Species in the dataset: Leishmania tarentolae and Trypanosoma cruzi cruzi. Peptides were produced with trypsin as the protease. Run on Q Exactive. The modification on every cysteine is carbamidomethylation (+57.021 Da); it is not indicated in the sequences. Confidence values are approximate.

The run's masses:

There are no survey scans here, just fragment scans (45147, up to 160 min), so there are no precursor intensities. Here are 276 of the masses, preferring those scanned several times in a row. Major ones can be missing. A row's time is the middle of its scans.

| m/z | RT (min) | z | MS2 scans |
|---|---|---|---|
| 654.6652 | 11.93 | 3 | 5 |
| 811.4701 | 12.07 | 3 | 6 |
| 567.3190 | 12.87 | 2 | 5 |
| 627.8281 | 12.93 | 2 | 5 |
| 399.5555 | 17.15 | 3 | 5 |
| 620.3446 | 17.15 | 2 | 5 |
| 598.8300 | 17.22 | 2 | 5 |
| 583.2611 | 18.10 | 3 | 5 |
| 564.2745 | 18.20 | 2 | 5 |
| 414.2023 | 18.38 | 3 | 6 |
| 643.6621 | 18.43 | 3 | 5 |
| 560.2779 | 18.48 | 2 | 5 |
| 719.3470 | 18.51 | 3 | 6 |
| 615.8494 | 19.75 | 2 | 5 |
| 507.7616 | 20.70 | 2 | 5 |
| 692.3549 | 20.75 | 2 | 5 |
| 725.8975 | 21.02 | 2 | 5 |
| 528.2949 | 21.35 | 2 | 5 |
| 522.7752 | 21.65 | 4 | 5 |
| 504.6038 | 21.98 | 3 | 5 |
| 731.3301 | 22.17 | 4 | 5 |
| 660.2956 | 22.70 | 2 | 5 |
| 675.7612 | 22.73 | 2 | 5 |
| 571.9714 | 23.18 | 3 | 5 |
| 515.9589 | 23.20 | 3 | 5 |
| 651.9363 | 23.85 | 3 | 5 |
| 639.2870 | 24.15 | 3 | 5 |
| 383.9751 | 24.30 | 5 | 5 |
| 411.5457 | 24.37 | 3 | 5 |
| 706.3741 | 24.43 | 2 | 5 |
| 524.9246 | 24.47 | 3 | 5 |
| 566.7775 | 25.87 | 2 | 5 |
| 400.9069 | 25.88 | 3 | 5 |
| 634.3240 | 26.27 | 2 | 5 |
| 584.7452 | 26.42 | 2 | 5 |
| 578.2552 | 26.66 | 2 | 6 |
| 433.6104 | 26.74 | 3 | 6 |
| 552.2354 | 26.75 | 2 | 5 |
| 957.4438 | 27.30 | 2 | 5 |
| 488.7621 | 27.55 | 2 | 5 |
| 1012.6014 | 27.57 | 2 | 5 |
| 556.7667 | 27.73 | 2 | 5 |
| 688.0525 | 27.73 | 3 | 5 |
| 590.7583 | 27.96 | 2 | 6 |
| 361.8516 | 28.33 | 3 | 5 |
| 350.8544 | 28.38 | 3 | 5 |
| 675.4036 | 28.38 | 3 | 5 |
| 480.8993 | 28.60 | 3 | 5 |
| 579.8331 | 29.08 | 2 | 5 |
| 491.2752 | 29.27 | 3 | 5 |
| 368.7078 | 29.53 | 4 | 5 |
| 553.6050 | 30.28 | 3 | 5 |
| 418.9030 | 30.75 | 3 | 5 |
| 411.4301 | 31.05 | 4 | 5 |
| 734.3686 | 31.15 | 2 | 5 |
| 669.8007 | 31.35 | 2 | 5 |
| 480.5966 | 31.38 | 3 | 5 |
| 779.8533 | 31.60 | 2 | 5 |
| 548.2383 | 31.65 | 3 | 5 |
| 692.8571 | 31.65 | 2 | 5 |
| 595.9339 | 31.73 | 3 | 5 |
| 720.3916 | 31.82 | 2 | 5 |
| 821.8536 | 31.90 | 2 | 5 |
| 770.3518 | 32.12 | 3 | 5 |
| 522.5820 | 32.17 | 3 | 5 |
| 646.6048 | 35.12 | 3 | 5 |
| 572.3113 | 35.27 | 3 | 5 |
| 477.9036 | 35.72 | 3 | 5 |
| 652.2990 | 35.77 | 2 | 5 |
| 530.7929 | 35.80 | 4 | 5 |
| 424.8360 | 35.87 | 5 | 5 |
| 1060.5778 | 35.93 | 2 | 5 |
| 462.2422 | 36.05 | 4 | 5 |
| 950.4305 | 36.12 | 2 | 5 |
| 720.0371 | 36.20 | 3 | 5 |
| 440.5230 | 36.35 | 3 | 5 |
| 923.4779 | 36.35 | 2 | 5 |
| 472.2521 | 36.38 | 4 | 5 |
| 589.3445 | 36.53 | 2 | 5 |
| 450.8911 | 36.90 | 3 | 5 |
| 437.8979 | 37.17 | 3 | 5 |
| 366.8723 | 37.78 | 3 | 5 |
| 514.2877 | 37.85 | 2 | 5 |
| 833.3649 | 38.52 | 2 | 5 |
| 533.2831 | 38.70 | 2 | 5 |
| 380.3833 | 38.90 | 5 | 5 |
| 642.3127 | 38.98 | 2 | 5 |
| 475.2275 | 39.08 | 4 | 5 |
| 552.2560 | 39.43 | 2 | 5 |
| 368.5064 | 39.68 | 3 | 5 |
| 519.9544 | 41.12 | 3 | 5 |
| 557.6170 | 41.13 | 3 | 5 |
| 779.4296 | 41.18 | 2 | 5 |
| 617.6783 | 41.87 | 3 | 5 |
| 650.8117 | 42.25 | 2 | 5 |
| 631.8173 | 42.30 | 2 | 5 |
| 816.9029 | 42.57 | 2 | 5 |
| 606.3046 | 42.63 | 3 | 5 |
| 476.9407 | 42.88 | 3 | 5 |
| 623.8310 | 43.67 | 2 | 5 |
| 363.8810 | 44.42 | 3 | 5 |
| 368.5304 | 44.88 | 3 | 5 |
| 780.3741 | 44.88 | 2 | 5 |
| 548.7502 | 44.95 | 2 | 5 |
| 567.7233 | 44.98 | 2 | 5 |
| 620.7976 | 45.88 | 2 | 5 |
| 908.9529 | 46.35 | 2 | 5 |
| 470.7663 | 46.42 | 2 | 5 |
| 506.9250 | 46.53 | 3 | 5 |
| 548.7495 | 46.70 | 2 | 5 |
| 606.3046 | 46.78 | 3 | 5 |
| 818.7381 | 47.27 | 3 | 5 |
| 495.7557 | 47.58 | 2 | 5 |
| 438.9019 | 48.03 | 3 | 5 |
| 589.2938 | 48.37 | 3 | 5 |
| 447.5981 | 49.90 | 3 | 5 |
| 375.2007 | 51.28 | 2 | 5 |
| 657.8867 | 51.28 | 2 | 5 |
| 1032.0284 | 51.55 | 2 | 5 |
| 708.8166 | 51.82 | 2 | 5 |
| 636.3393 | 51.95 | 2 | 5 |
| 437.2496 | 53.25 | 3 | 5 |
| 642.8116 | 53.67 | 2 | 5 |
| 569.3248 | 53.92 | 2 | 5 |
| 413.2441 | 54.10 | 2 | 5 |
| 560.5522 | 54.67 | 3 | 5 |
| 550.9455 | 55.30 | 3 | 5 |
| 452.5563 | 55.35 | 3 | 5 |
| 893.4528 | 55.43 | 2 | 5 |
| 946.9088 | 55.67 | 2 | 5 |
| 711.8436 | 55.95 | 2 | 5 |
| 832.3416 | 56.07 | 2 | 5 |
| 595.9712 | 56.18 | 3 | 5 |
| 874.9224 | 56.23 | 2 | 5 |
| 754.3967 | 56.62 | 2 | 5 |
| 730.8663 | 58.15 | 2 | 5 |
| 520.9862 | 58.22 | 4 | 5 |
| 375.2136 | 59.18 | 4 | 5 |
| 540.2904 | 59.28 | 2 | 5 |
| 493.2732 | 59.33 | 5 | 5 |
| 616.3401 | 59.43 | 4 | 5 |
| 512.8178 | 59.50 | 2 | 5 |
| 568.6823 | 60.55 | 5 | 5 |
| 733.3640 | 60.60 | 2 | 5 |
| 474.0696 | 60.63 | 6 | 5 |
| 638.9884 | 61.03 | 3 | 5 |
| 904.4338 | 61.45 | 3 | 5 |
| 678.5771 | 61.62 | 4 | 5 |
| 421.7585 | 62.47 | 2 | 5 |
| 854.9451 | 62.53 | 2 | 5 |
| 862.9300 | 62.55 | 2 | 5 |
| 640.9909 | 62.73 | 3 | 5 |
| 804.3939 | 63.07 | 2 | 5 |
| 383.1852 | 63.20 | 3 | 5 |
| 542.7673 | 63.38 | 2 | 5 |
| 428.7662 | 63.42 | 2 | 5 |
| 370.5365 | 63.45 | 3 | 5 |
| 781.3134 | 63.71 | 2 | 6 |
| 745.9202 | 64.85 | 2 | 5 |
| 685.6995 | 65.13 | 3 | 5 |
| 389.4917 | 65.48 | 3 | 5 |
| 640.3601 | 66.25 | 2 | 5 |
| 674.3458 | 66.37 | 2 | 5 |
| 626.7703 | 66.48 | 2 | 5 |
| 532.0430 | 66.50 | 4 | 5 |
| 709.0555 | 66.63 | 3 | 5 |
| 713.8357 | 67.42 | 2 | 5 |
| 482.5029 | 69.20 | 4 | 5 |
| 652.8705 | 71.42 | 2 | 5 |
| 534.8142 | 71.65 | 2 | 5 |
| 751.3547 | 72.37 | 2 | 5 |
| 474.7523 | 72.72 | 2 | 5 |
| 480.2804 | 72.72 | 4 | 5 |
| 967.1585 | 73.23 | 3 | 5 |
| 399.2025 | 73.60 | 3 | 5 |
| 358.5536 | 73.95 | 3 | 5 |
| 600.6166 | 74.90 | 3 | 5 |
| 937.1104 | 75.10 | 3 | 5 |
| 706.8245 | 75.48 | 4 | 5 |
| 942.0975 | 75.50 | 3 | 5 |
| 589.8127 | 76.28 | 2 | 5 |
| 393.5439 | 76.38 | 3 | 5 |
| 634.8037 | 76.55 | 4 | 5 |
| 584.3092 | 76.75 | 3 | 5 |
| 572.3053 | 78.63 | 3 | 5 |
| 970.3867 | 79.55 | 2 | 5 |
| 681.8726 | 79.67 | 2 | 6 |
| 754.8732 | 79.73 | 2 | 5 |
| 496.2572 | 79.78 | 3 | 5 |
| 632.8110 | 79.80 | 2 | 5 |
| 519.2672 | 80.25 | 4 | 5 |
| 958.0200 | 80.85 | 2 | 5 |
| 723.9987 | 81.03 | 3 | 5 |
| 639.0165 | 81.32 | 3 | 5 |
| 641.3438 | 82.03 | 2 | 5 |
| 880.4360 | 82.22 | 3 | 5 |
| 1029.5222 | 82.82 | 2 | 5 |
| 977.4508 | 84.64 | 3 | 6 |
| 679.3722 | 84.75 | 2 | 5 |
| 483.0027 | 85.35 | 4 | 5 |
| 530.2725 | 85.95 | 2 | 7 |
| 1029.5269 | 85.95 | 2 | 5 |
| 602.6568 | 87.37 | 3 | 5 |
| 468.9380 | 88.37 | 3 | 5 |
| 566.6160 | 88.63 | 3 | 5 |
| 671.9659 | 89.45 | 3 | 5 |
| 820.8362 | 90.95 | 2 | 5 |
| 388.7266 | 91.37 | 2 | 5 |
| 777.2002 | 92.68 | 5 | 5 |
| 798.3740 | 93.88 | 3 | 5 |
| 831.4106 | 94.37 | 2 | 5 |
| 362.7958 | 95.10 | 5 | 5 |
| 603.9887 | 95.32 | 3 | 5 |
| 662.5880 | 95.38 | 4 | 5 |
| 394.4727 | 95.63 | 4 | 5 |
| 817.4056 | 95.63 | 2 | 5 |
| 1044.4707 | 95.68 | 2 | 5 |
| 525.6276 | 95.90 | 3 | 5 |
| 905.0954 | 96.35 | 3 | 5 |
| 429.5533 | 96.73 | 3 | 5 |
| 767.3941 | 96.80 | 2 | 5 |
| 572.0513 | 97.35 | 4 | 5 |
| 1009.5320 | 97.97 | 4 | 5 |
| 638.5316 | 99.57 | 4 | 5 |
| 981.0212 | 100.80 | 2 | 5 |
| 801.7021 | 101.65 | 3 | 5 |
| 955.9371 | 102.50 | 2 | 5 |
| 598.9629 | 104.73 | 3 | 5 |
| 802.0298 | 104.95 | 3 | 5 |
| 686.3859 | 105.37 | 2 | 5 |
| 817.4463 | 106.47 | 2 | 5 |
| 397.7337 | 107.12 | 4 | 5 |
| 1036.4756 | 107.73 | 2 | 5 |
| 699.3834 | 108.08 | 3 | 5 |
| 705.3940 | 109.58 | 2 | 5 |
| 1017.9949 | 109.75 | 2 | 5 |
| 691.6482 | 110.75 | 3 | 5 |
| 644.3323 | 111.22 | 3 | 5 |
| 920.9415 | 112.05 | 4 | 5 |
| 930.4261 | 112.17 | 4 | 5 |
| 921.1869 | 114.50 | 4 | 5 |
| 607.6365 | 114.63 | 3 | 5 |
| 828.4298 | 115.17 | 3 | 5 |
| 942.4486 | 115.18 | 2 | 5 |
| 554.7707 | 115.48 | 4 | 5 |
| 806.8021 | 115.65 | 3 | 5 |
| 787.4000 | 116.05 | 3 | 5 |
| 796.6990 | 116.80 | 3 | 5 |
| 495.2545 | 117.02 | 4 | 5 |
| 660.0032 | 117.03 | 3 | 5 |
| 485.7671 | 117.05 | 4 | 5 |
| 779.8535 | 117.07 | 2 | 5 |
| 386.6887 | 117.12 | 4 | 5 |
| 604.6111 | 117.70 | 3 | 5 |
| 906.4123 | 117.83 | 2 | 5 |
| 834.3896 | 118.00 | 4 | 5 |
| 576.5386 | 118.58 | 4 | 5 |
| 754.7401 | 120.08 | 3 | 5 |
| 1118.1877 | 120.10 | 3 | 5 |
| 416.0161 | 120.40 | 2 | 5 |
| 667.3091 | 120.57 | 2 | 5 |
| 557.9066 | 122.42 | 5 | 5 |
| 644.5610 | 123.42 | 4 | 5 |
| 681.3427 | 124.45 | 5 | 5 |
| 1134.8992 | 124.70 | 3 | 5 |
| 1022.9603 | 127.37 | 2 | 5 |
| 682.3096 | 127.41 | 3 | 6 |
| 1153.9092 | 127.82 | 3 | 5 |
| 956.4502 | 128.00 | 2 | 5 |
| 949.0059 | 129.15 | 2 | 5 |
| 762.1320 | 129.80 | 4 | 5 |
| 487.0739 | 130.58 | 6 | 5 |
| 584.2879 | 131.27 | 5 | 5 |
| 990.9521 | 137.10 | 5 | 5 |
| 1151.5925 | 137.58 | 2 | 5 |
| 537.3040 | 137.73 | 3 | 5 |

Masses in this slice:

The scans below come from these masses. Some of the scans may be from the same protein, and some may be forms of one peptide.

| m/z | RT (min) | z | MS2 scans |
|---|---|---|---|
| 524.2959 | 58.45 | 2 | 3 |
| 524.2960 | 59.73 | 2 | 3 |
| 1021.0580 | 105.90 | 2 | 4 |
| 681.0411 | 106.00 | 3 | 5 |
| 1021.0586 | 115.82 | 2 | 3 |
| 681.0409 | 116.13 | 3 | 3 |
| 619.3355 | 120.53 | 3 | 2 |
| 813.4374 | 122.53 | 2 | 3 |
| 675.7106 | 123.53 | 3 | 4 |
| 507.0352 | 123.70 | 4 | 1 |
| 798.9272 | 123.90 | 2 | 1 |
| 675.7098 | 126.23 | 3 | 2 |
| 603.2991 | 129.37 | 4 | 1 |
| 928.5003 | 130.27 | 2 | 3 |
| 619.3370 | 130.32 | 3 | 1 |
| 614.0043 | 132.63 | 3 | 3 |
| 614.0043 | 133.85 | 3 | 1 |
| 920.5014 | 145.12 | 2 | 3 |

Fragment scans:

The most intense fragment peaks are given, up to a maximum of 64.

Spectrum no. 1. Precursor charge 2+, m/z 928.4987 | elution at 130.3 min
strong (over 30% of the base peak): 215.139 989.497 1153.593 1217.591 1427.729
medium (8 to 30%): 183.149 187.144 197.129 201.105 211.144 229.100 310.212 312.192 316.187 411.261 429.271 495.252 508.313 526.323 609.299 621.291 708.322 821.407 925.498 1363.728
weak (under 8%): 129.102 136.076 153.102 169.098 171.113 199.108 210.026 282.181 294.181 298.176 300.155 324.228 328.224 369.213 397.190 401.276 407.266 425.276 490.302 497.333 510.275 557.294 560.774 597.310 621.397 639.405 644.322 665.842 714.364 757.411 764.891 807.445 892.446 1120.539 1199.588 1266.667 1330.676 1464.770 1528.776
ID: LTITPIPMPALSPTM[Oxidation]EK - 99%
Ions assigned: 621.291: y5; 708.322: y6; 821.407: y7; 892.446: y8; 989.497: y9; 495.252: y9++; 1120.539: y10; 560.774: y10++; 1217.591: y11; 609.299: y11++; 1330.676: y12; 665.842: y12++; 1427.729: y13; 714.364: y13++; 1528.776: y14; 764.891: y14++; 215.139: b2; 328.224: b3; 429.271: b4; 526.323: b5; 639.405: b6; 129.102: y1-H2O; 557.294: y5-CH4SO; 644.322: y6-CH4SO; 757.411: y7-CH4SO; 925.498: y9-CH4SO; 1153.593: y11-CH4SO; 1199.588: y11-H2O; 1363.728: y13-CH4SO; 1464.770: y14-CH4SO; 197.129: b2-H2O; 310.212: b3-H2O; 411.261: b4-H2O; 508.313: b5-H2O; 621.397: b6-H2O; 187.144: a2; 401.276: a4; 169.098: int(PA); 171.113: int(TP-CO); 183.149: int(PI-CO); 199.108: int(TP); 201.105: int(PM-CO); 211.144: int(PI); 229.100: int(PM); 282.181: int(PAL); 294.181: int(ITP-H2O); 298.176: int(LSP); 312.192: int(ITP); 316.187: int(TIT); 369.213: int(PALS); 397.190: int(PMPA); 425.276: int(ITPI); 510.275: int(PMPAL); 597.310: int(PMPALS)

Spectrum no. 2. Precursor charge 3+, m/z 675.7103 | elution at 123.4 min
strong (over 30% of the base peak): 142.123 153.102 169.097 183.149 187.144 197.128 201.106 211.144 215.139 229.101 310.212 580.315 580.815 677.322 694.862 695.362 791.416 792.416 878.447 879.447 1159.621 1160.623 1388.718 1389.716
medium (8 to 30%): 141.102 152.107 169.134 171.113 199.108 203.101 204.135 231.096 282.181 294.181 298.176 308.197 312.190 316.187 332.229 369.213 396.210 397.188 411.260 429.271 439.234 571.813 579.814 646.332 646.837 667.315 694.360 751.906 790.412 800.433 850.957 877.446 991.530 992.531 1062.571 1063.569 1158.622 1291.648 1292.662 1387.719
Compared with scan 1, this peptide measures about 169.13 Da heavier. Recurring here: scan 1's b2 and b4. Shifted by that mass, divided by the ion's charge: that scan's y5 to 790.412 (y7 here), y6 to 877.446 (y8 here), y9 to 1158.622 (y11 here), y9++ to 579.814 (y11++ here).
ID: LTITPIPMPALSPTMEKGK - 90%
Ions assigned: 204.135: y2; 332.229: y3; 790.412: y7; 877.446: y8; 1158.622: y11; 579.814: y11++; 215.139: b2; 429.271: b4; 197.128: b2-H2O; 310.212: b3-H2O; 411.260: b4-H2O; 187.144: a2; 282.181: int(PAL); 294.181: int(ITP-H2O); 298.176: int(LSP); 308.197: int(PIP); 312.190: int(ITP); 316.187: int(TIT); 369.213: int(PALS); 397.188: int(PMPA)

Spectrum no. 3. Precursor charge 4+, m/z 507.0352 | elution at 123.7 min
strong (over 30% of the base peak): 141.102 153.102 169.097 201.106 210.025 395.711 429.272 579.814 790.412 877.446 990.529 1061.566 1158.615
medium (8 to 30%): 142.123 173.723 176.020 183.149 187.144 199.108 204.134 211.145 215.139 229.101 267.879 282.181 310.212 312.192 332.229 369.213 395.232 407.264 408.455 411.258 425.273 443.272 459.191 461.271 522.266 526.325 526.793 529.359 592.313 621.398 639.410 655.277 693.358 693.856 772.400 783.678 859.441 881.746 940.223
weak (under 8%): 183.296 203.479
The same neutral mass as scan 2, in a different charge state and at about the same time. The peaks in common include scan 2's b2, b4, y2, y3, y7, y8, y11 and y11++.
ID: LTITPIPMPALSPTMEKGK - 99%
Ions assigned: 204.134: y2; 332.229: y3; 461.271: y4; 592.313: y5; 693.358: y6; 790.412: y7; 395.711: y7++; 877.446: y8; 990.529: y9; 1061.566: y10; 1158.615: y11; 579.814: y11++; 693.856: y13++; 215.139: b2; 429.272: b4; 526.325: b5; 639.410: b6; 772.400: y7-H2O; 859.441: y8-H2O; 310.212: b3-H2O; 411.258: b4-H2O; 621.398: b6-H2O; 187.144: a2; 141.102: int(PA-CO); 169.097: int(PA); 183.149: int(PI-CO); 199.108: int(TP); 201.106: int(PM-CO); 211.145: int(PI); 229.101: int(PM); 282.181: int(PAL); 312.192: int(ITP); 369.213: int(PALS); 425.273: int(ITPI); 459.191: int(PTME)

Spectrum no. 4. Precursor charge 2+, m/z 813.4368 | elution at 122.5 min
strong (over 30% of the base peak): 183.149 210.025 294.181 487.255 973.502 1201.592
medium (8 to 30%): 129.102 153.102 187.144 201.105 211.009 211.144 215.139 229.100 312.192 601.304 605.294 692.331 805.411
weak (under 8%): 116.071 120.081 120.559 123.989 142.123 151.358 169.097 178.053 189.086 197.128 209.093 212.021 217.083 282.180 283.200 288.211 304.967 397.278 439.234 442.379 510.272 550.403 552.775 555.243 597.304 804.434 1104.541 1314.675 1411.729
ID: ITPIPMPALSPTMEK - 99%
Ions assigned: 605.294: y5; 692.331: y6; 805.411: y7; 973.502: y9; 487.255: y9++; 1104.541: y10; 552.775: y10++; 1201.592: y11; 601.304: y11++; 1314.675: y12; 1411.729: y13; 215.139: b2; 312.192: b3; 129.102: y1-H2O; 197.128: b2-H2O; 294.181: b3-H2O; 187.144: a2; 804.434: precursor-H2O++; 169.097: int(PA); 183.149: int(PI-CO); 201.105: int(PM-CO); 211.144: int(PI); 229.100: int(PM); 282.180: int(PAL); 439.234: int(PIPM); 510.272: int(PMPAL); 597.304: int(PMPALS)

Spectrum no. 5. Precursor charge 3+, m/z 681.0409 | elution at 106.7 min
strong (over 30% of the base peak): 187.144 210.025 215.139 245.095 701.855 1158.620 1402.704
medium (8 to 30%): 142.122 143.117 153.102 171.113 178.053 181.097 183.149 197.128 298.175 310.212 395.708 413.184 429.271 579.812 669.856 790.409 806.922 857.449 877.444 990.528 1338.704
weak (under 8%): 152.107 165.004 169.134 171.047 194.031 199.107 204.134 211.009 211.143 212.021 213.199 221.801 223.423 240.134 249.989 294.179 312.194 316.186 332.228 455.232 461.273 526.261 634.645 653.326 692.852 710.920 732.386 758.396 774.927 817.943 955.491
Compared with scan 3, the neutral mass is about 15.99 Da heavier. Recurring here: that scan's y3, y4, y7, y7++, y8, y9, y11 and y11++. Moved by the same mass, divided by the ion's charge: that scan's y13++ to 701.855.
ID: LTITPIPM[Oxidation]PALSPTMEKGK - 99%
Ions assigned: 204.134: y2; 332.228: y3; 461.273: y4; 790.409: y7; 395.708: y7++; 877.444: y8; 990.528: y9; 1158.620: y11; 579.812: y11++; 653.326: y12++; 1402.704: y13; 701.855: y13++; 758.396: y14++; 806.922: y15++; 857.449: y16++; 215.139: b2; 429.271: b4; 1338.704: y13-CH4SO; 669.856: y13-CH4SO++; 692.852: y13-H2O++; 774.927: y15-CH4SO++; 197.128: b2-H2O; 310.212: b3-H2O; 187.144: a2; 171.113: int(TP-CO); 181.097: int(TP-H2O); 183.149: int(PI-CO); 199.107: int(TP); 211.143: int(PI); 245.095: int(PM[Oxidation]); 294.179: int(ITP-H2O); 298.175: int(LSP); 312.194: int(ITP); 316.186: int(TIT); 413.184: int(PM[Oxidation]PA); 455.232: int(PIPM[Oxidation])

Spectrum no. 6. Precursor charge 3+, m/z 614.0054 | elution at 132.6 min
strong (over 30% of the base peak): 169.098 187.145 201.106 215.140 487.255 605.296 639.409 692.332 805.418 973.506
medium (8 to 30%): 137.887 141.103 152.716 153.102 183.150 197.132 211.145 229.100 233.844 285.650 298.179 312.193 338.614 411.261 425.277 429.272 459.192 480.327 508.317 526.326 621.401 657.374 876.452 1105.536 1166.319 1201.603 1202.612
Relative to scan 1, this peptide measures about 15.99 Da lighter. The peaks in common include scan 1's b2, b4, b5 and b6. Shifted by that mass: scan 1's y5 to 605.296, y6 to 692.332, y7 to 805.418, y8 to 876.452, y9 to 973.506.
ID: LTITPIPMPALSPTMEK - 99%
Ions assigned: 605.296: y5; 692.332: y6; 805.418: y7; 876.452: y8; 973.506: y9; 487.255: y9++; 1201.603: y11; 215.140: b2; 429.272: b4; 526.326: b5; 639.409: b6; 197.132: b2-H2O; 411.261: b4-H2O; 508.317: b5-H2O; 621.401: b6-H2O; 187.145: a2; 141.103: int(PA-CO); 169.098: int(PA); 183.150: int(PI-CO); 201.106: int(PM-CO); 211.145: int(PI); 229.100: int(PM); 298.179: int(LSP); 312.193: int(ITP); 425.277: int(ITPI); 459.192: int(PTME)

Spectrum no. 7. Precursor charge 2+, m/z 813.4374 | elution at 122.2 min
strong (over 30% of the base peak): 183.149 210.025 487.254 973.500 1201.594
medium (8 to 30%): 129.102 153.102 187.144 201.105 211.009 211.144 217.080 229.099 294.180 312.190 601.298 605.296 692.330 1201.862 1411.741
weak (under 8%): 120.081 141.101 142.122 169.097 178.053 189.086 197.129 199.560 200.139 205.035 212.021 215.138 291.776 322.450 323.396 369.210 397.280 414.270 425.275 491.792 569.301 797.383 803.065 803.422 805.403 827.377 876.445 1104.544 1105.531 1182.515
The same precursor as scan 4 and at about the same time. Recurring here: scan 4's y6, y7, y9, y9++, y10, y11, y11++ and y13.
ID: ITPIPMPALSPTMEK - 99%
Ions assigned: 605.296: y5; 692.330: y6; 805.403: y7; 876.445: y8; 973.500: y9; 487.254: y9++; 1104.544: y10; 1201.594: y11; 601.298: y11++; 1411.741: y13; 215.138: b2; 312.190: b3; 425.275: b4; 129.102: y1-H2O; 197.129: b2-H2O; 294.180: b3-H2O; 187.144: a2; 397.280: a4; 141.101: int(PA-CO); 169.097: int(PA); 183.149: int(PI-CO); 201.105: int(PM-CO); 211.144: int(PI); 229.099: int(PM); 369.210: int(PALS)

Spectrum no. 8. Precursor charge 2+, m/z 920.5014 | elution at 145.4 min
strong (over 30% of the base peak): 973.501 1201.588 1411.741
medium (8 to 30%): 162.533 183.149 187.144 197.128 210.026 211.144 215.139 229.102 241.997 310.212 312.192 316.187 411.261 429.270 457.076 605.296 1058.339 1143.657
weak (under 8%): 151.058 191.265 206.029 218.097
Same neutral mass as scan 6, in a different charge state, but 13 min later. The peaks in common include scan 6's b2, b4, y5, y9 and y11.
ID: LTITPIPMPALSPTMEK - 90%
Ions assigned: 605.296: y5; 973.501: y9; 1201.588: y11; 1411.741: y13; 215.139: b2; 429.270: b4; 197.128: b2-H2O; 310.212: b3-H2O; 411.261: b4-H2O; 187.144: a2; 183.149: int(PI-CO); 211.144: int(PI); 229.102: int(PM); 312.192: int(ITP); 316.187: int(TIT)

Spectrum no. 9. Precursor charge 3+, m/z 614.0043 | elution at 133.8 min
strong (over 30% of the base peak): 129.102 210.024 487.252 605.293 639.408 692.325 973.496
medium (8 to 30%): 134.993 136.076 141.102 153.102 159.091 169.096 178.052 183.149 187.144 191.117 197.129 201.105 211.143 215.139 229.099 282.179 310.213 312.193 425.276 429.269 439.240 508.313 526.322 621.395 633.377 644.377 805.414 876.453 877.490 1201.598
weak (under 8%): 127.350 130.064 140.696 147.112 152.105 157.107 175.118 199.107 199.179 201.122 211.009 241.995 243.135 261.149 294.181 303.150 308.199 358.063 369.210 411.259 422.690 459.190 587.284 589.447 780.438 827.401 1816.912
The same neutral mass as scan 8, at another charge, but 12 min earlier. Shared peaks include that scan's b2, b4, y5, y9 and y11.
ID: LTITPIPMPALSPTMEK - 99%
Ions assigned: 147.112: y1; 605.293: y5; 303.150: y5++; 692.325: y6; 805.414: y7; 876.453: y8; 973.496: y9; 487.252: y9++; 1201.598: y11; 215.139: b2; 429.269: b4; 526.322: b5; 639.408: b6; 129.102: y1-H2O; 587.284: y5-H2O; 197.129: b2-H2O; 310.213: b3-H2O; 411.259: b4-H2O; 508.313: b5-H2O; 621.395: b6-H2O; 187.144: a2; 141.102: int(PA-CO); 169.096: int(PA); 183.149: int(PI-CO); 199.107: int(TP); 201.105: int(PM-CO); 201.122: int(LS); 211.143: int(PI); 229.099: int(PM); 282.179: int(PAL); 294.181: int(ITP-H2O); 312.193: int(ITP); 369.210: int(PALS); 425.276: int(ITPI); 459.190: int(PTME)

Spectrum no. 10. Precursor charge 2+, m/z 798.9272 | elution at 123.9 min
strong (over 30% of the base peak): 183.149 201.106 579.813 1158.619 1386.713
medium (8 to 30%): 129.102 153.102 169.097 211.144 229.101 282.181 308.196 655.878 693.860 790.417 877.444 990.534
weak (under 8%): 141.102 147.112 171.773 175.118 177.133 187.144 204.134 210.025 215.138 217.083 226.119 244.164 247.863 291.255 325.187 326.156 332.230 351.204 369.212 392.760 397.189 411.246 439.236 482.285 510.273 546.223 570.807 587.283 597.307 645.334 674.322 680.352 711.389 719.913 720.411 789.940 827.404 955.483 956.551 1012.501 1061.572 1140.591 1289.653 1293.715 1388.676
Compared with scan 2, this peptide measures about 428.27 Da lighter. Recurring here: that scan's y2, y3, y7, y8, y11 and y11++.
ID: PIPMPALSPTMEKGK - 99%
Ions assigned: 147.112: y1; 204.134: y2; 332.230: y3; 790.417: y7; 877.444: y8; 990.534: y9; 1061.572: y10; 1158.619: y11; 579.813: y11++; 1289.653: y12; 645.334: y12++; 1386.713: y13; 693.860: y13++; 211.144: b2; 308.196: b3; 439.236: b4; 720.411: b7; 129.102: y1-H2O; 570.807: y11-H2O++; 183.149: a2; 411.246: a4; 141.102: int(PA-CO); 169.097: int(PA); 201.106: int(PM-CO); 229.101: int(PM); 282.181: int(PAL); 326.156: int(PMP); 369.212: int(PALS); 397.189: int(PMPA); 510.273: int(PMPAL); 587.283: int(PTMEK); 597.307: int(PMPALS)

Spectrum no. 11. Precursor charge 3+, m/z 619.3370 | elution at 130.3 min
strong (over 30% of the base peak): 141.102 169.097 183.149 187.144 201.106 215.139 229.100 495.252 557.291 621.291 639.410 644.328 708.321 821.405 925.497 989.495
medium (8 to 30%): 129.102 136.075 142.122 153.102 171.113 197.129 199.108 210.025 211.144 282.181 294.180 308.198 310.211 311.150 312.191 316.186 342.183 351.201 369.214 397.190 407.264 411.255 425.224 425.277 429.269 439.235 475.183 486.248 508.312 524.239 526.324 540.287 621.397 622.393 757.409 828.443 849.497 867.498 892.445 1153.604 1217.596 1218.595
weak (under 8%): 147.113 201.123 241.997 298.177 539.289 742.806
Same neutral mass as scan 1, in a different charge state and at about the same time. Shared peaks include scan 1's b6, y5, y6, y7, y8, y9, y9++ and y11.
ID: LTITPIPMPALSPTM[Oxidation]EK - 99%
Ions assigned: 147.113: y1; 524.239: y4; 621.291: y5; 311.150: y5++; 708.321: y6; 821.405: y7; 892.445: y8; 989.495: y9; 495.252: y9++; 1217.596: y11; 215.139: b2; 429.269: b4; 526.324: b5; 639.410: b6; 867.498: b8; 129.102: y1-H2O; 557.291: y5-CH4SO; 644.328: y6-CH4SO; 757.409: y7-CH4SO; 828.443: y8-CH4SO; 925.497: y9-CH4SO; 486.248: y9-H2O++; 197.129: b2-H2O; 310.211: b3-H2O; 411.255: b4-H2O; 508.312: b5-H2O; 621.397: b6-H2O; 849.497: b8-H2O; 187.144: a2; 141.102: int(PA-CO); 169.097: int(PA); 171.113: int(TP-CO); 183.149: int(PI-CO); 199.108: int(TP); 201.106: int(PM-CO); 201.123: int(LS); 211.144: int(PI); 229.100: int(PM); 282.181: int(PAL); 294.180: int(ITP-H2O); 298.177: int(LSP); 308.198: int(PIP); 312.191: int(ITP); 316.186: int(TIT); 342.183: int(IPM); 369.214: int(PALS); 397.190: int(PMPA); 425.277: int(ITPI); 439.235: int(PIPM); 475.183: int(PTM[Oxidation]E); 1218.595: y11 isotope

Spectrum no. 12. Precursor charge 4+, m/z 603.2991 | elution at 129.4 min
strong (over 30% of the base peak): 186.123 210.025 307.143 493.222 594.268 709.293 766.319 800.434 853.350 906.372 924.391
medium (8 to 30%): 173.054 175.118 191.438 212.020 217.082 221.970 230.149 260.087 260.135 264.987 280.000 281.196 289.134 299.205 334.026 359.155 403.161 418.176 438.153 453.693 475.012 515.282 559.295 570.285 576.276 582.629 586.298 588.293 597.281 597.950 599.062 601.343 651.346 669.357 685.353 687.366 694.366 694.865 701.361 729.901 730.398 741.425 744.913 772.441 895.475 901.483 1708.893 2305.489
ID: GKISEWVTKVGDSVASGDTWCK - 99%
Ions assigned: 307.143: y2; 493.222: y3; 594.268: y4; 709.293: y5; 766.319: y6; 853.350: y7; 924.391: y8; 186.123: b2; 299.205: b3; 515.282: b5; 701.361: b6; 800.434: b7; 901.483: b8; 694.366: b13++; 289.134: y2-H2O; 418.176: y7-H2O++; 906.372: y8-H2O; 453.693: y8-H2O++; 281.196: b3-H2O; 685.353: b13-H2O++; 173.054: int(GD); 217.082: int(SE); 230.149: int(TK); 260.087: int(GDS); 359.155: int(VGDS); 403.161: int(SEW); 694.865: b13++ isotope

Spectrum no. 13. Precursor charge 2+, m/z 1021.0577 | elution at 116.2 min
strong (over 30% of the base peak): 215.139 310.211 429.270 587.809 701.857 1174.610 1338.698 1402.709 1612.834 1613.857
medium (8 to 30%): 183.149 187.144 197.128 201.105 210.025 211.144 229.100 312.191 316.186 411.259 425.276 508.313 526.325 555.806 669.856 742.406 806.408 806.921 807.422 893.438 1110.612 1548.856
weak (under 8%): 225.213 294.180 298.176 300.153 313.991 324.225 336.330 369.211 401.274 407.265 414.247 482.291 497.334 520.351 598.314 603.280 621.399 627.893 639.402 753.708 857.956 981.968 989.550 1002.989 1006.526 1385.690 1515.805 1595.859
Same neutral mass as scan 5, at another charge, but 9 min later. A modification may sit on another residue here, which would move the fragments between the two sites. Shared peaks include scan 5's b2, b4, y13, y13++ and y15++.
ID: LTITPIPMPALSPTM[Oxidation]EKGK - 90%
Ions assigned: 806.408: y7; 893.438: y8; 1006.526: y9; 1174.610: y11; 587.809: y11++; 1402.709: y13; 701.857: y13++; 1515.805: y14; 1612.834: y15; 806.921: y15++; 215.139: b2; 429.270: b4; 526.325: b5; 639.402: b6; 742.406: y7-CH4SO; 1110.612: y11-CH4SO; 555.806: y11-CH4SO++; 1338.698: y13-CH4SO; 1385.690: y13-NH3; 669.856: y13-CH4SO++; 197.128: b2-H2O; 310.211: b3-H2O; 411.259: b4-H2O; 508.313: b5-H2O; 621.399: b6-H2O; 187.144: a2; 401.274: a4; 183.149: int(PI-CO); 201.105: int(PM-CO); 211.144: int(PI); 229.100: int(PM); 294.180: int(ITP-H2O); 298.176: int(LSP); 312.191: int(ITP); 316.186: int(TIT); 369.211: int(PALS); 425.276: int(ITPI); 603.280: int(PTM[Oxidation]EK)

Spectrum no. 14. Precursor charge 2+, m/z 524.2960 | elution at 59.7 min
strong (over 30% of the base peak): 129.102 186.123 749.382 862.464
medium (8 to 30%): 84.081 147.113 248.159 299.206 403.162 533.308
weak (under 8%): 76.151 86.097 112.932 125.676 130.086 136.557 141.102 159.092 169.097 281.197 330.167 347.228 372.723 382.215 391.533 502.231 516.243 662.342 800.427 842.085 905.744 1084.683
Against scan 12, this peptide measures about 1362.59 Da lighter. The peaks in common include scan 12's b2, b3 and b7.
ID: GKISEWVTK - 99%
Ions assigned: 147.113: y1; 248.159: y2; 347.228: y3; 533.308: y4; 662.342: y5; 749.382: y6; 862.464: y7; 186.123: b2; 299.206: b3; 800.427: b7; 129.102: y1-H2O; 130.086: y1-NH3; 169.097: b2-NH3; 281.197: b3-H2O; 330.167: int(ISE); 403.162: int(SEW); 502.231: int(SEWV); 516.243: int(ISEW); 84.081: immonium K-NH3; 86.097: immonium L/I; 159.092: immonium W

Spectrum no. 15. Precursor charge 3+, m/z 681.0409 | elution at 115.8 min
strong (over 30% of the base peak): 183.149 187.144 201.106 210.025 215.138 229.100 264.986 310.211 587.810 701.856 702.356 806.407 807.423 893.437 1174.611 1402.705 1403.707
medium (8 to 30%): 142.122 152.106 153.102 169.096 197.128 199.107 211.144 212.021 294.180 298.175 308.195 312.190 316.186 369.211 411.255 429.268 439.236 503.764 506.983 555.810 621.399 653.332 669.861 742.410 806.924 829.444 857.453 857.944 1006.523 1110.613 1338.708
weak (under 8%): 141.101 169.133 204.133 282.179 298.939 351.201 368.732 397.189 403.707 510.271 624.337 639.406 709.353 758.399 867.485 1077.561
The same precursor as scan 5, but 9 min later. A modification may sit on another residue here, which would move the fragments between the two sites. Recurring here: that scan's b4, y2, y12++, y13, y13++, y14++, y15++ and y16++.
ID: LTITPIPMPALSPTM[Oxidation]EKGK - 99%
Ions assigned: 204.133: y2; 709.353: y6; 806.407: y7; 403.707: y7++; 893.437: y8; 1006.523: y9; 503.764: y9++; 1077.561: y10; 1174.611: y11; 587.810: y11++; 653.332: y12++; 1402.705: y13; 701.856: y13++; 758.399: y14++; 806.924: y15++; 857.453: y16++; 215.138: b2; 429.268: b4; 639.406: b6; 742.410: y7-CH4SO; 829.444: y8-CH4SO; 1110.613: y11-CH4SO; 555.810: y11-CH4SO++; 1338.708: y13-CH4SO; 669.861: y13-CH4SO++; 197.128: b2-H2O; 310.211: b3-H2O; 411.255: b4-H2O; 621.399: b6-H2O; 187.144: a2; 141.101: int(PA-CO); 169.096: int(PA); 183.149: int(PI-CO); 199.107: int(TP); 201.106: int(PM-CO); 211.144: int(PI); 229.100: int(PM); 282.179: int(PAL); 294.180: int(ITP-H2O); 298.175: int(LSP); 308.195: int(PIP); 312.190: int(ITP); 316.186: int(TIT); 369.211: int(PALS); 397.189: int(PMPA); 439.236: int(PIPM); 510.271: int(PMPAL); 702.356: y13++ isotope; 1403.707: y13 isotope

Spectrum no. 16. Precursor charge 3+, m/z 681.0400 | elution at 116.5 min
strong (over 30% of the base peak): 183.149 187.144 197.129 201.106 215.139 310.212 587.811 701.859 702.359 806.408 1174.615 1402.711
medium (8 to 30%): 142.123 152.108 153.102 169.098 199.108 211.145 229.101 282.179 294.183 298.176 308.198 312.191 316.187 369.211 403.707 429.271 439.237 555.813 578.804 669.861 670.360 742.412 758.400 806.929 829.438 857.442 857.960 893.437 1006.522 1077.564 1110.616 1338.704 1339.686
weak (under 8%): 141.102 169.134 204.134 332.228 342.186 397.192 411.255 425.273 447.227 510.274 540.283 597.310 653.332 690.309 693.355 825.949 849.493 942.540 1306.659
Same neutral mass as scan 13, at another charge and at about the same time. Recurring here: scan 13's y7, y8, y9, y11, y11++, y13, y13++ and y15++.
ID: LTITPIPMPALSPTM[Oxidation]EKGK - 99%
Ions assigned: 204.134: y2; 332.228: y3; 806.408: y7; 403.707: y7++; 893.437: y8; 447.227: y8++; 1006.522: y9; 1077.564: y10; 1174.615: y11; 587.811: y11++; 653.332: y12++; 1402.711: y13; 701.859: y13++; 758.400: y14++; 806.929: y15++; 857.442: y16++; 215.139: b2; 429.271: b4; 742.412: y7-CH4SO; 829.438: y8-CH4SO; 1110.616: y11-CH4SO; 555.813: y11-CH4SO++; 578.804: y11-H2O++; 1338.704: y13-CH4SO; 669.861: y13-CH4SO++; 197.129: b2-H2O; 310.212: b3-H2O; 411.255: b4-H2O; 849.493: b8-H2O; 187.144: a2; 141.102: int(PA-CO); 169.098: int(PA); 183.149: int(PI-CO); 199.108: int(TP); 201.106: int(PM-CO); 211.145: int(PI); 229.101: int(PM); 294.183: int(ITP-H2O); 298.176: int(LSP); 308.198: int(PIP); 312.191: int(ITP); 316.187: int(TIT); 342.186: int(IPM); 369.211: int(PALS); 397.192: int(PMPA); 425.273: int(ITPI); 439.237: int(PIPM); 510.274: int(PMPAL); 597.310: int(PMPALS); 670.360: y13-CH4SO++ isotope; 702.359: y13++ isotope

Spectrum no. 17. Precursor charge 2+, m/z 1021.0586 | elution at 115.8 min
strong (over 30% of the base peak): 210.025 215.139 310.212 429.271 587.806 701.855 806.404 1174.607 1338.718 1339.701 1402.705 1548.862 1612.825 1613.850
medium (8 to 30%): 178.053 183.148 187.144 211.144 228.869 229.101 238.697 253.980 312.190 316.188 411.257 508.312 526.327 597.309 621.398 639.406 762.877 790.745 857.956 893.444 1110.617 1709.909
The same neutral mass as scan 5, in a different charge state, but 9 min later. A modification may sit on another residue here, which would move the fragments between the two sites. Recurring here: that scan's b2, b4, y13 and y13++.
ID: LTITPIPMPALSPTM[Oxidation]EKGK - 90%
Ions assigned: 806.404: y7; 893.444: y8; 1174.607: y11; 587.806: y11++; 1402.705: y13; 701.855: y13++; 1612.825: y15; 215.139: b2; 429.271: b4; 526.327: b5; 639.406: b6; 1709.909: b16; 1110.617: y11-CH4SO; 310.212: b3-H2O; 411.257: b4-H2O; 508.312: b5-H2O; 621.398: b6-H2O; 187.144: a2; 183.148: int(PI-CO); 211.144: int(PI); 229.101: int(PM); 312.190: int(ITP); 316.188: int(TIT); 597.309: int(PMPALS)

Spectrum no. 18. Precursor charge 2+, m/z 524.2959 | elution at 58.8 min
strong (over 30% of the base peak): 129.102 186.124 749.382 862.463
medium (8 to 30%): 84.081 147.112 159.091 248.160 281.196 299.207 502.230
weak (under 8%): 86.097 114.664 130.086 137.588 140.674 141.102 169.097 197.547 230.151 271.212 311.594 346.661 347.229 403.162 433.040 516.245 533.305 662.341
Same precursor as scan 14. Shared peaks include that scan's b3, y1, y2, y3, y4, y5, y6 and y7.
ID: GKISEWVTK - 99%
Ions assigned: 147.112: y1; 248.160: y2; 347.229: y3; 533.305: y4; 662.341: y5; 749.382: y6; 862.463: y7; 186.124: b2; 299.207: b3; 129.102: y1-H2O; 130.086: y1-NH3; 230.151: y2-H2O; 169.097: b2-NH3; 281.196: b3-H2O; 271.212: a3; 403.162: int(SEW); 502.230: int(SEWV); 516.245: int(ISEW); 84.081: immonium K-NH3; 86.097: immonium L/I; 159.091: immonium W

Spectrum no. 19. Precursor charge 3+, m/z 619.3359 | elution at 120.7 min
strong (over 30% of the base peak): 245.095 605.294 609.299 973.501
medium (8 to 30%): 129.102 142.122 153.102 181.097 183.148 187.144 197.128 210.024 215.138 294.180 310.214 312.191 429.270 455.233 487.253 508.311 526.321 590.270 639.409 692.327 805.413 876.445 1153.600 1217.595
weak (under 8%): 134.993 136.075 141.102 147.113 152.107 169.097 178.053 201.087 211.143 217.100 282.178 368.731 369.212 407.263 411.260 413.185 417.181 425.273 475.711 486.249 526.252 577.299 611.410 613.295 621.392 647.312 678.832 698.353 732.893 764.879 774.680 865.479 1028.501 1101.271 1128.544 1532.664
The same neutral mass as scan 1, at another charge, but 10 min earlier. A modification may sit on another residue here, which would move the fragments between the two sites. Shared peaks include scan 1's b2, b4, b5, b6, y11, y11++ and y14++.
ID: LTITPIPM[Oxidation]PALSPTMEK - 99%
Ions assigned: 147.113: y1; 605.294: y5; 692.327: y6; 805.413: y7; 876.445: y8; 973.501: y9; 487.253: y9++; 1217.595: y11; 609.299: y11++; 764.879: y14++; 215.138: b2; 429.270: b4; 526.321: b5; 639.409: b6; 129.102: y1-H2O; 577.299: y11-CH4SO++; 732.893: y14-CH4SO++; 197.128: b2-H2O; 310.214: b3-H2O; 411.260: b4-H2O; 508.311: b5-H2O; 621.392: b6-H2O; 865.479: b8-H2O; 187.144: a2; 611.410: a6; 141.102: int(PA-CO); 169.097: int(PA); 183.148: int(PI-CO); 211.143: int(PI); 217.100: int(PM[Oxidation]-CO); 245.095: int(PM[Oxidation]); 282.178: int(PAL); 294.180: int(ITP-H2O); 312.191: int(ITP); 369.212: int(PALS); 413.185: int(PM[Oxidation]PA); 417.181: int(SPTM); 425.273: int(ITPI); 455.233: int(PIPM[Oxidation])

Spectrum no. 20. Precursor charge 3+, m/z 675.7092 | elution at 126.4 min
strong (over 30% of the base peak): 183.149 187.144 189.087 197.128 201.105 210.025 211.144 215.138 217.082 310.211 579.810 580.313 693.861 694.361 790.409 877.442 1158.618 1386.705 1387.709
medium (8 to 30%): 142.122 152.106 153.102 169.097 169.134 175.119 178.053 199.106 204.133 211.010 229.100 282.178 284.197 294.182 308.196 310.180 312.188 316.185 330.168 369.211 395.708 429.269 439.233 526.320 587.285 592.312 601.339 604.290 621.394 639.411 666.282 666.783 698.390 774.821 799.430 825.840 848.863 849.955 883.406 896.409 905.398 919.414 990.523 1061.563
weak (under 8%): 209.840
The same precursor as scan 2, but 3 min later. The peaks in common include that scan's b2, b4, y2, y7, y8, y11 and y11++.
ID: LTITPIPMPALSPTMEKGK - 99%
Ions assigned: 204.133: y2; 592.312: y5; 790.409: y7; 395.708: y7++; 877.442: y8; 990.523: y9; 1061.563: y10; 1158.618: y11; 579.810: y11++; 1386.705: y13; 693.861: y13++; 215.138: b2; 429.269: b4; 526.320: b5; 639.411: b6; 197.128: b2-H2O; 310.211: b3-H2O; 621.394: b6-H2O; 187.144: a2; 169.097: int(PA); 183.149: int(PI-CO); 199.106: int(TP); 201.105: int(PM-CO); 211.144: int(PI); 229.100: int(PM); 282.178: int(PAL); 294.182: int(ITP-H2O); 308.196: int(PIP); 312.188: int(ITP); 316.185: int(TIT); 369.211: int(PALS); 439.233: int(PIPM); 587.285: int(PTMEK); 580.313: y11++ isotope; 694.361: y13++ isotope; 1387.709: y13 isotope

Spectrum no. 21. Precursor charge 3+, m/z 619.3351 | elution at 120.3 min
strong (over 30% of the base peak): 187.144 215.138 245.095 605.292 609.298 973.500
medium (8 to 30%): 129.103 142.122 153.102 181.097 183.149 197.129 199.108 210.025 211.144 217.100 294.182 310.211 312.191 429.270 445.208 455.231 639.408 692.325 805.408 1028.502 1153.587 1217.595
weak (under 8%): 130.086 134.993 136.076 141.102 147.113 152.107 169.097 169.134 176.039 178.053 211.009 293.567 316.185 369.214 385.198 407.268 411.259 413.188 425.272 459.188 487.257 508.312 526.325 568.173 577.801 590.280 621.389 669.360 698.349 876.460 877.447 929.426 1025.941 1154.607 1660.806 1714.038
Same neutral mass as scan 1, in a different charge state, but 10 min earlier. A modification may sit on another residue here, which would move the fragments between the two sites. Shared peaks include that scan's b2, b4, b5, b6, y11 and y11++.
ID: LTITPIPM[Oxidation]PALSPTMEK - 99%
Ions assigned: 147.113: y1; 605.292: y5; 692.325: y6; 805.408: y7; 876.460: y8; 973.500: y9; 487.257: y9++; 1217.595: y11; 609.298: y11++; 215.138: b2; 429.270: b4; 526.325: b5; 639.408: b6; 129.103: y1-H2O; 130.086: y1-NH3; 1153.587: y11-CH4SO; 197.129: b2-H2O; 310.211: b3-H2O; 411.259: b4-H2O; 508.312: b5-H2O; 621.389: b6-H2O; 187.144: a2; 141.102: int(PA-CO); 169.097: int(PA); 181.097: int(TP-H2O); 183.149: int(PI-CO); 199.108: int(TP); 211.144: int(PI); 217.100: int(PM[Oxidation]-CO); 245.095: int(PM[Oxidation]); 294.182: int(ITP-H2O); 312.191: int(ITP); 316.185: int(TIT); 369.214: int(PALS); 413.188: int(PM[Oxidation]PA); 425.272: int(ITPI); 455.231: int(PIPM[Oxidation]); 459.188: int(PTME)

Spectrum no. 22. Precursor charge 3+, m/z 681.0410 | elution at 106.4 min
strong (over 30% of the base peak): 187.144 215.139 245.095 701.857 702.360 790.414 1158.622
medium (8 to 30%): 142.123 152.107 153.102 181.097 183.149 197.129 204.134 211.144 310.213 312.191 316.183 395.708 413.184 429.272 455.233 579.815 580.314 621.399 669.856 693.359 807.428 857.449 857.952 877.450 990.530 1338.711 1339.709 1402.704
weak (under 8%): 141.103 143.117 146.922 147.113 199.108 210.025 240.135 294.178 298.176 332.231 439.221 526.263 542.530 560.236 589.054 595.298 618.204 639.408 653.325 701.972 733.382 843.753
Same precursor as scan 5 and at about the same time. Shared peaks include that scan's y8, y9, y11, y11++, y12++, y13, y13++ and y16++.
ID: LTITPIPM[Oxidation]PALSPTMEKGK - 99%
Ions assigned: 147.113: y1; 204.134: y2; 332.231: y3; 693.359: y6; 790.414: y7; 395.708: y7++; 877.450: y8; 439.221: y8++; 990.530: y9; 1158.622: y11; 579.815: y11++; 653.325: y12++; 1402.704: y13; 701.857: y13++; 857.449: y16++; 215.139: b2; 429.272: b4; 639.408: b6; 1338.711: y13-CH4SO; 669.856: y13-CH4SO++; 197.129: b2-H2O; 310.213: b3-H2O; 621.399: b6-H2O; 187.144: a2; 181.097: int(TP-H2O); 183.149: int(PI-CO); 199.108: int(TP); 211.144: int(PI); 245.095: int(PM[Oxidation]); 298.176: int(LSP); 312.191: int(ITP); 413.184: int(PM[Oxidation]PA); 455.233: int(PIPM[Oxidation]); 702.360: y13++ isotope; 857.952: y16++ isotope; 1339.709: y13-CH4SO isotope

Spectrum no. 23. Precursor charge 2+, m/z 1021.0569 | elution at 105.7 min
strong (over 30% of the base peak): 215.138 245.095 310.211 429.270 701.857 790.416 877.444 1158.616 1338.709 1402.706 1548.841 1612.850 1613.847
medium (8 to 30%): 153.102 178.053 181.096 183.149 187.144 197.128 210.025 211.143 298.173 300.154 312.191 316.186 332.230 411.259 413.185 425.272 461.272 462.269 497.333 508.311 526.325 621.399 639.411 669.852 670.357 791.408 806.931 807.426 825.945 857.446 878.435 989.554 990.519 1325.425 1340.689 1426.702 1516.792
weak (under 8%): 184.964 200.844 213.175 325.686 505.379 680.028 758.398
The same neutral mass as scan 16, in a different charge state, but 11 min earlier. A modification may sit on another residue here, which would move the fragments between the two sites. Shared peaks include scan 16's b2, b4, y3, y13, y13++, y14++, y15++ and y16++.
ID: LTITPIPM[Oxidation]PALSPTMEKGK - 99%
Ions assigned: 332.230: y3; 461.272: y4; 790.416: y7; 877.444: y8; 990.519: y9; 1158.616: y11; 1402.706: y13; 701.857: y13++; 758.398: y14++; 1612.850: y15; 806.931: y15++; 857.446: y16++; 215.138: b2; 429.270: b4; 526.325: b5; 639.411: b6; 1338.709: y13-CH4SO; 1548.841: y15-CH4SO; 197.128: b2-H2O; 310.211: b3-H2O; 411.259: b4-H2O; 508.311: b5-H2O; 621.399: b6-H2O; 187.144: a2; 183.149: int(PI-CO); 211.143: int(PI); 245.095: int(PM[Oxidation]); 312.191: int(ITP); 316.186: int(TIT); 413.185: int(PM[Oxidation]PA); 425.272: int(ITPI); 807.426: y15++ isotope; 1613.847: y15 isotope

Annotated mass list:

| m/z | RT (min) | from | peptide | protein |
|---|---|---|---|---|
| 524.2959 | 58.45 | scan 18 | GKISEWVTK | dihydrolipoyllysine-residue acetyltransferase (A0A7J6Y4U5) |
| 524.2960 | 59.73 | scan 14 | GKISEWVTK | dihydrolipoyllysine-residue acetyltransferase (A0A7J6Y4U5) |
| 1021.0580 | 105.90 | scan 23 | LTITPIPM[Oxidation]PALSPTMEKGK | dihydrolipoyllysine-residue acetyltransferase (A0A7J6Y4U5) |
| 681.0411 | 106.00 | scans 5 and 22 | LTITPIPM[Oxidation]PALSPTMEKGK | dihydrolipoyllysine-residue acetyltransferase (A0A7J6Y4U5) |
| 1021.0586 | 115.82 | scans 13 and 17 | LTITPIPMPALSPTM[Oxidation]EKGK | dihydrolipoyllysine-residue acetyltransferase (A0A7J6Y4U5) |
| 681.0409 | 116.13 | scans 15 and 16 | LTITPIPMPALSPTM[Oxidation]EKGK | dihydrolipoyllysine-residue acetyltransferase (A0A7J6Y4U5) |
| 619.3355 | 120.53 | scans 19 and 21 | LTITPIPM[Oxidation]PALSPTMEK | dihydrolipoyllysine-residue acetyltransferase (A0A7J6Y4U5) |
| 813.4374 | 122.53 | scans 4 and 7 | ITPIPMPALSPTMEK | dihydrolipoyllysine-residue acetyltransferase (A0A7J6Y4U5) |
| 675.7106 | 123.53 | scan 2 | LTITPIPMPALSPTMEKGK | dihydrolipoyllysine-residue acetyltransferase (A0A7J6Y4U5) |
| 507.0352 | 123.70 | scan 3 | LTITPIPMPALSPTMEKGK | dihydrolipoyllysine-residue acetyltransferase (A0A7J6Y4U5) |
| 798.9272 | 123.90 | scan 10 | PIPMPALSPTMEKGK | dihydrolipoyllysine-residue acetyltransferase (A0A7J6Y4U5) |
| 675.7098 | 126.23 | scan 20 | LTITPIPMPALSPTMEKGK | dihydrolipoyllysine-residue acetyltransferase (A0A7J6Y4U5) |
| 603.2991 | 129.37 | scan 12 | GKISEWVTKVGDSVASGDTWCK | dihydrolipoyllysine-residue acetyltransferase (A0A7J6Y4U5) |
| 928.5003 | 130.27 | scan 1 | LTITPIPMPALSPTM[Oxidation]EK | dihydrolipoyllysine-residue acetyltransferase (A0A7J6Y4U5) |
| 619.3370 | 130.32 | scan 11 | LTITPIPMPALSPTM[Oxidation]EK | dihydrolipoyllysine-residue acetyltransferase (A0A7J6Y4U5) |
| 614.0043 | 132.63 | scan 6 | LTITPIPMPALSPTMEK | dihydrolipoyllysine-residue acetyltransferase (A0A7J6Y4U5) |
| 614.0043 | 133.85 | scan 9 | LTITPIPMPALSPTMEK | dihydrolipoyllysine-residue acetyltransferase (A0A7J6Y4U5) |
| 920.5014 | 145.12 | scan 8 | LTITPIPMPALSPTMEK | dihydrolipoyllysine-residue acetyltransferase (A0A7J6Y4U5) |

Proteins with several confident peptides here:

- Scans 1, 2, 3, 4, 5, 6, 7, 8, 9, 10, 11, 12, 13, 14, 15, 16, 17, 18, 19, 20, 21, 22 and 23: 6 peptides of dihydrolipoyllysine-residue acetyltransferase (ECC02_005820, A0A7J6Y4U5, Trypanosoma cruzi). These scans cover residues 20-58 of its 471 residues.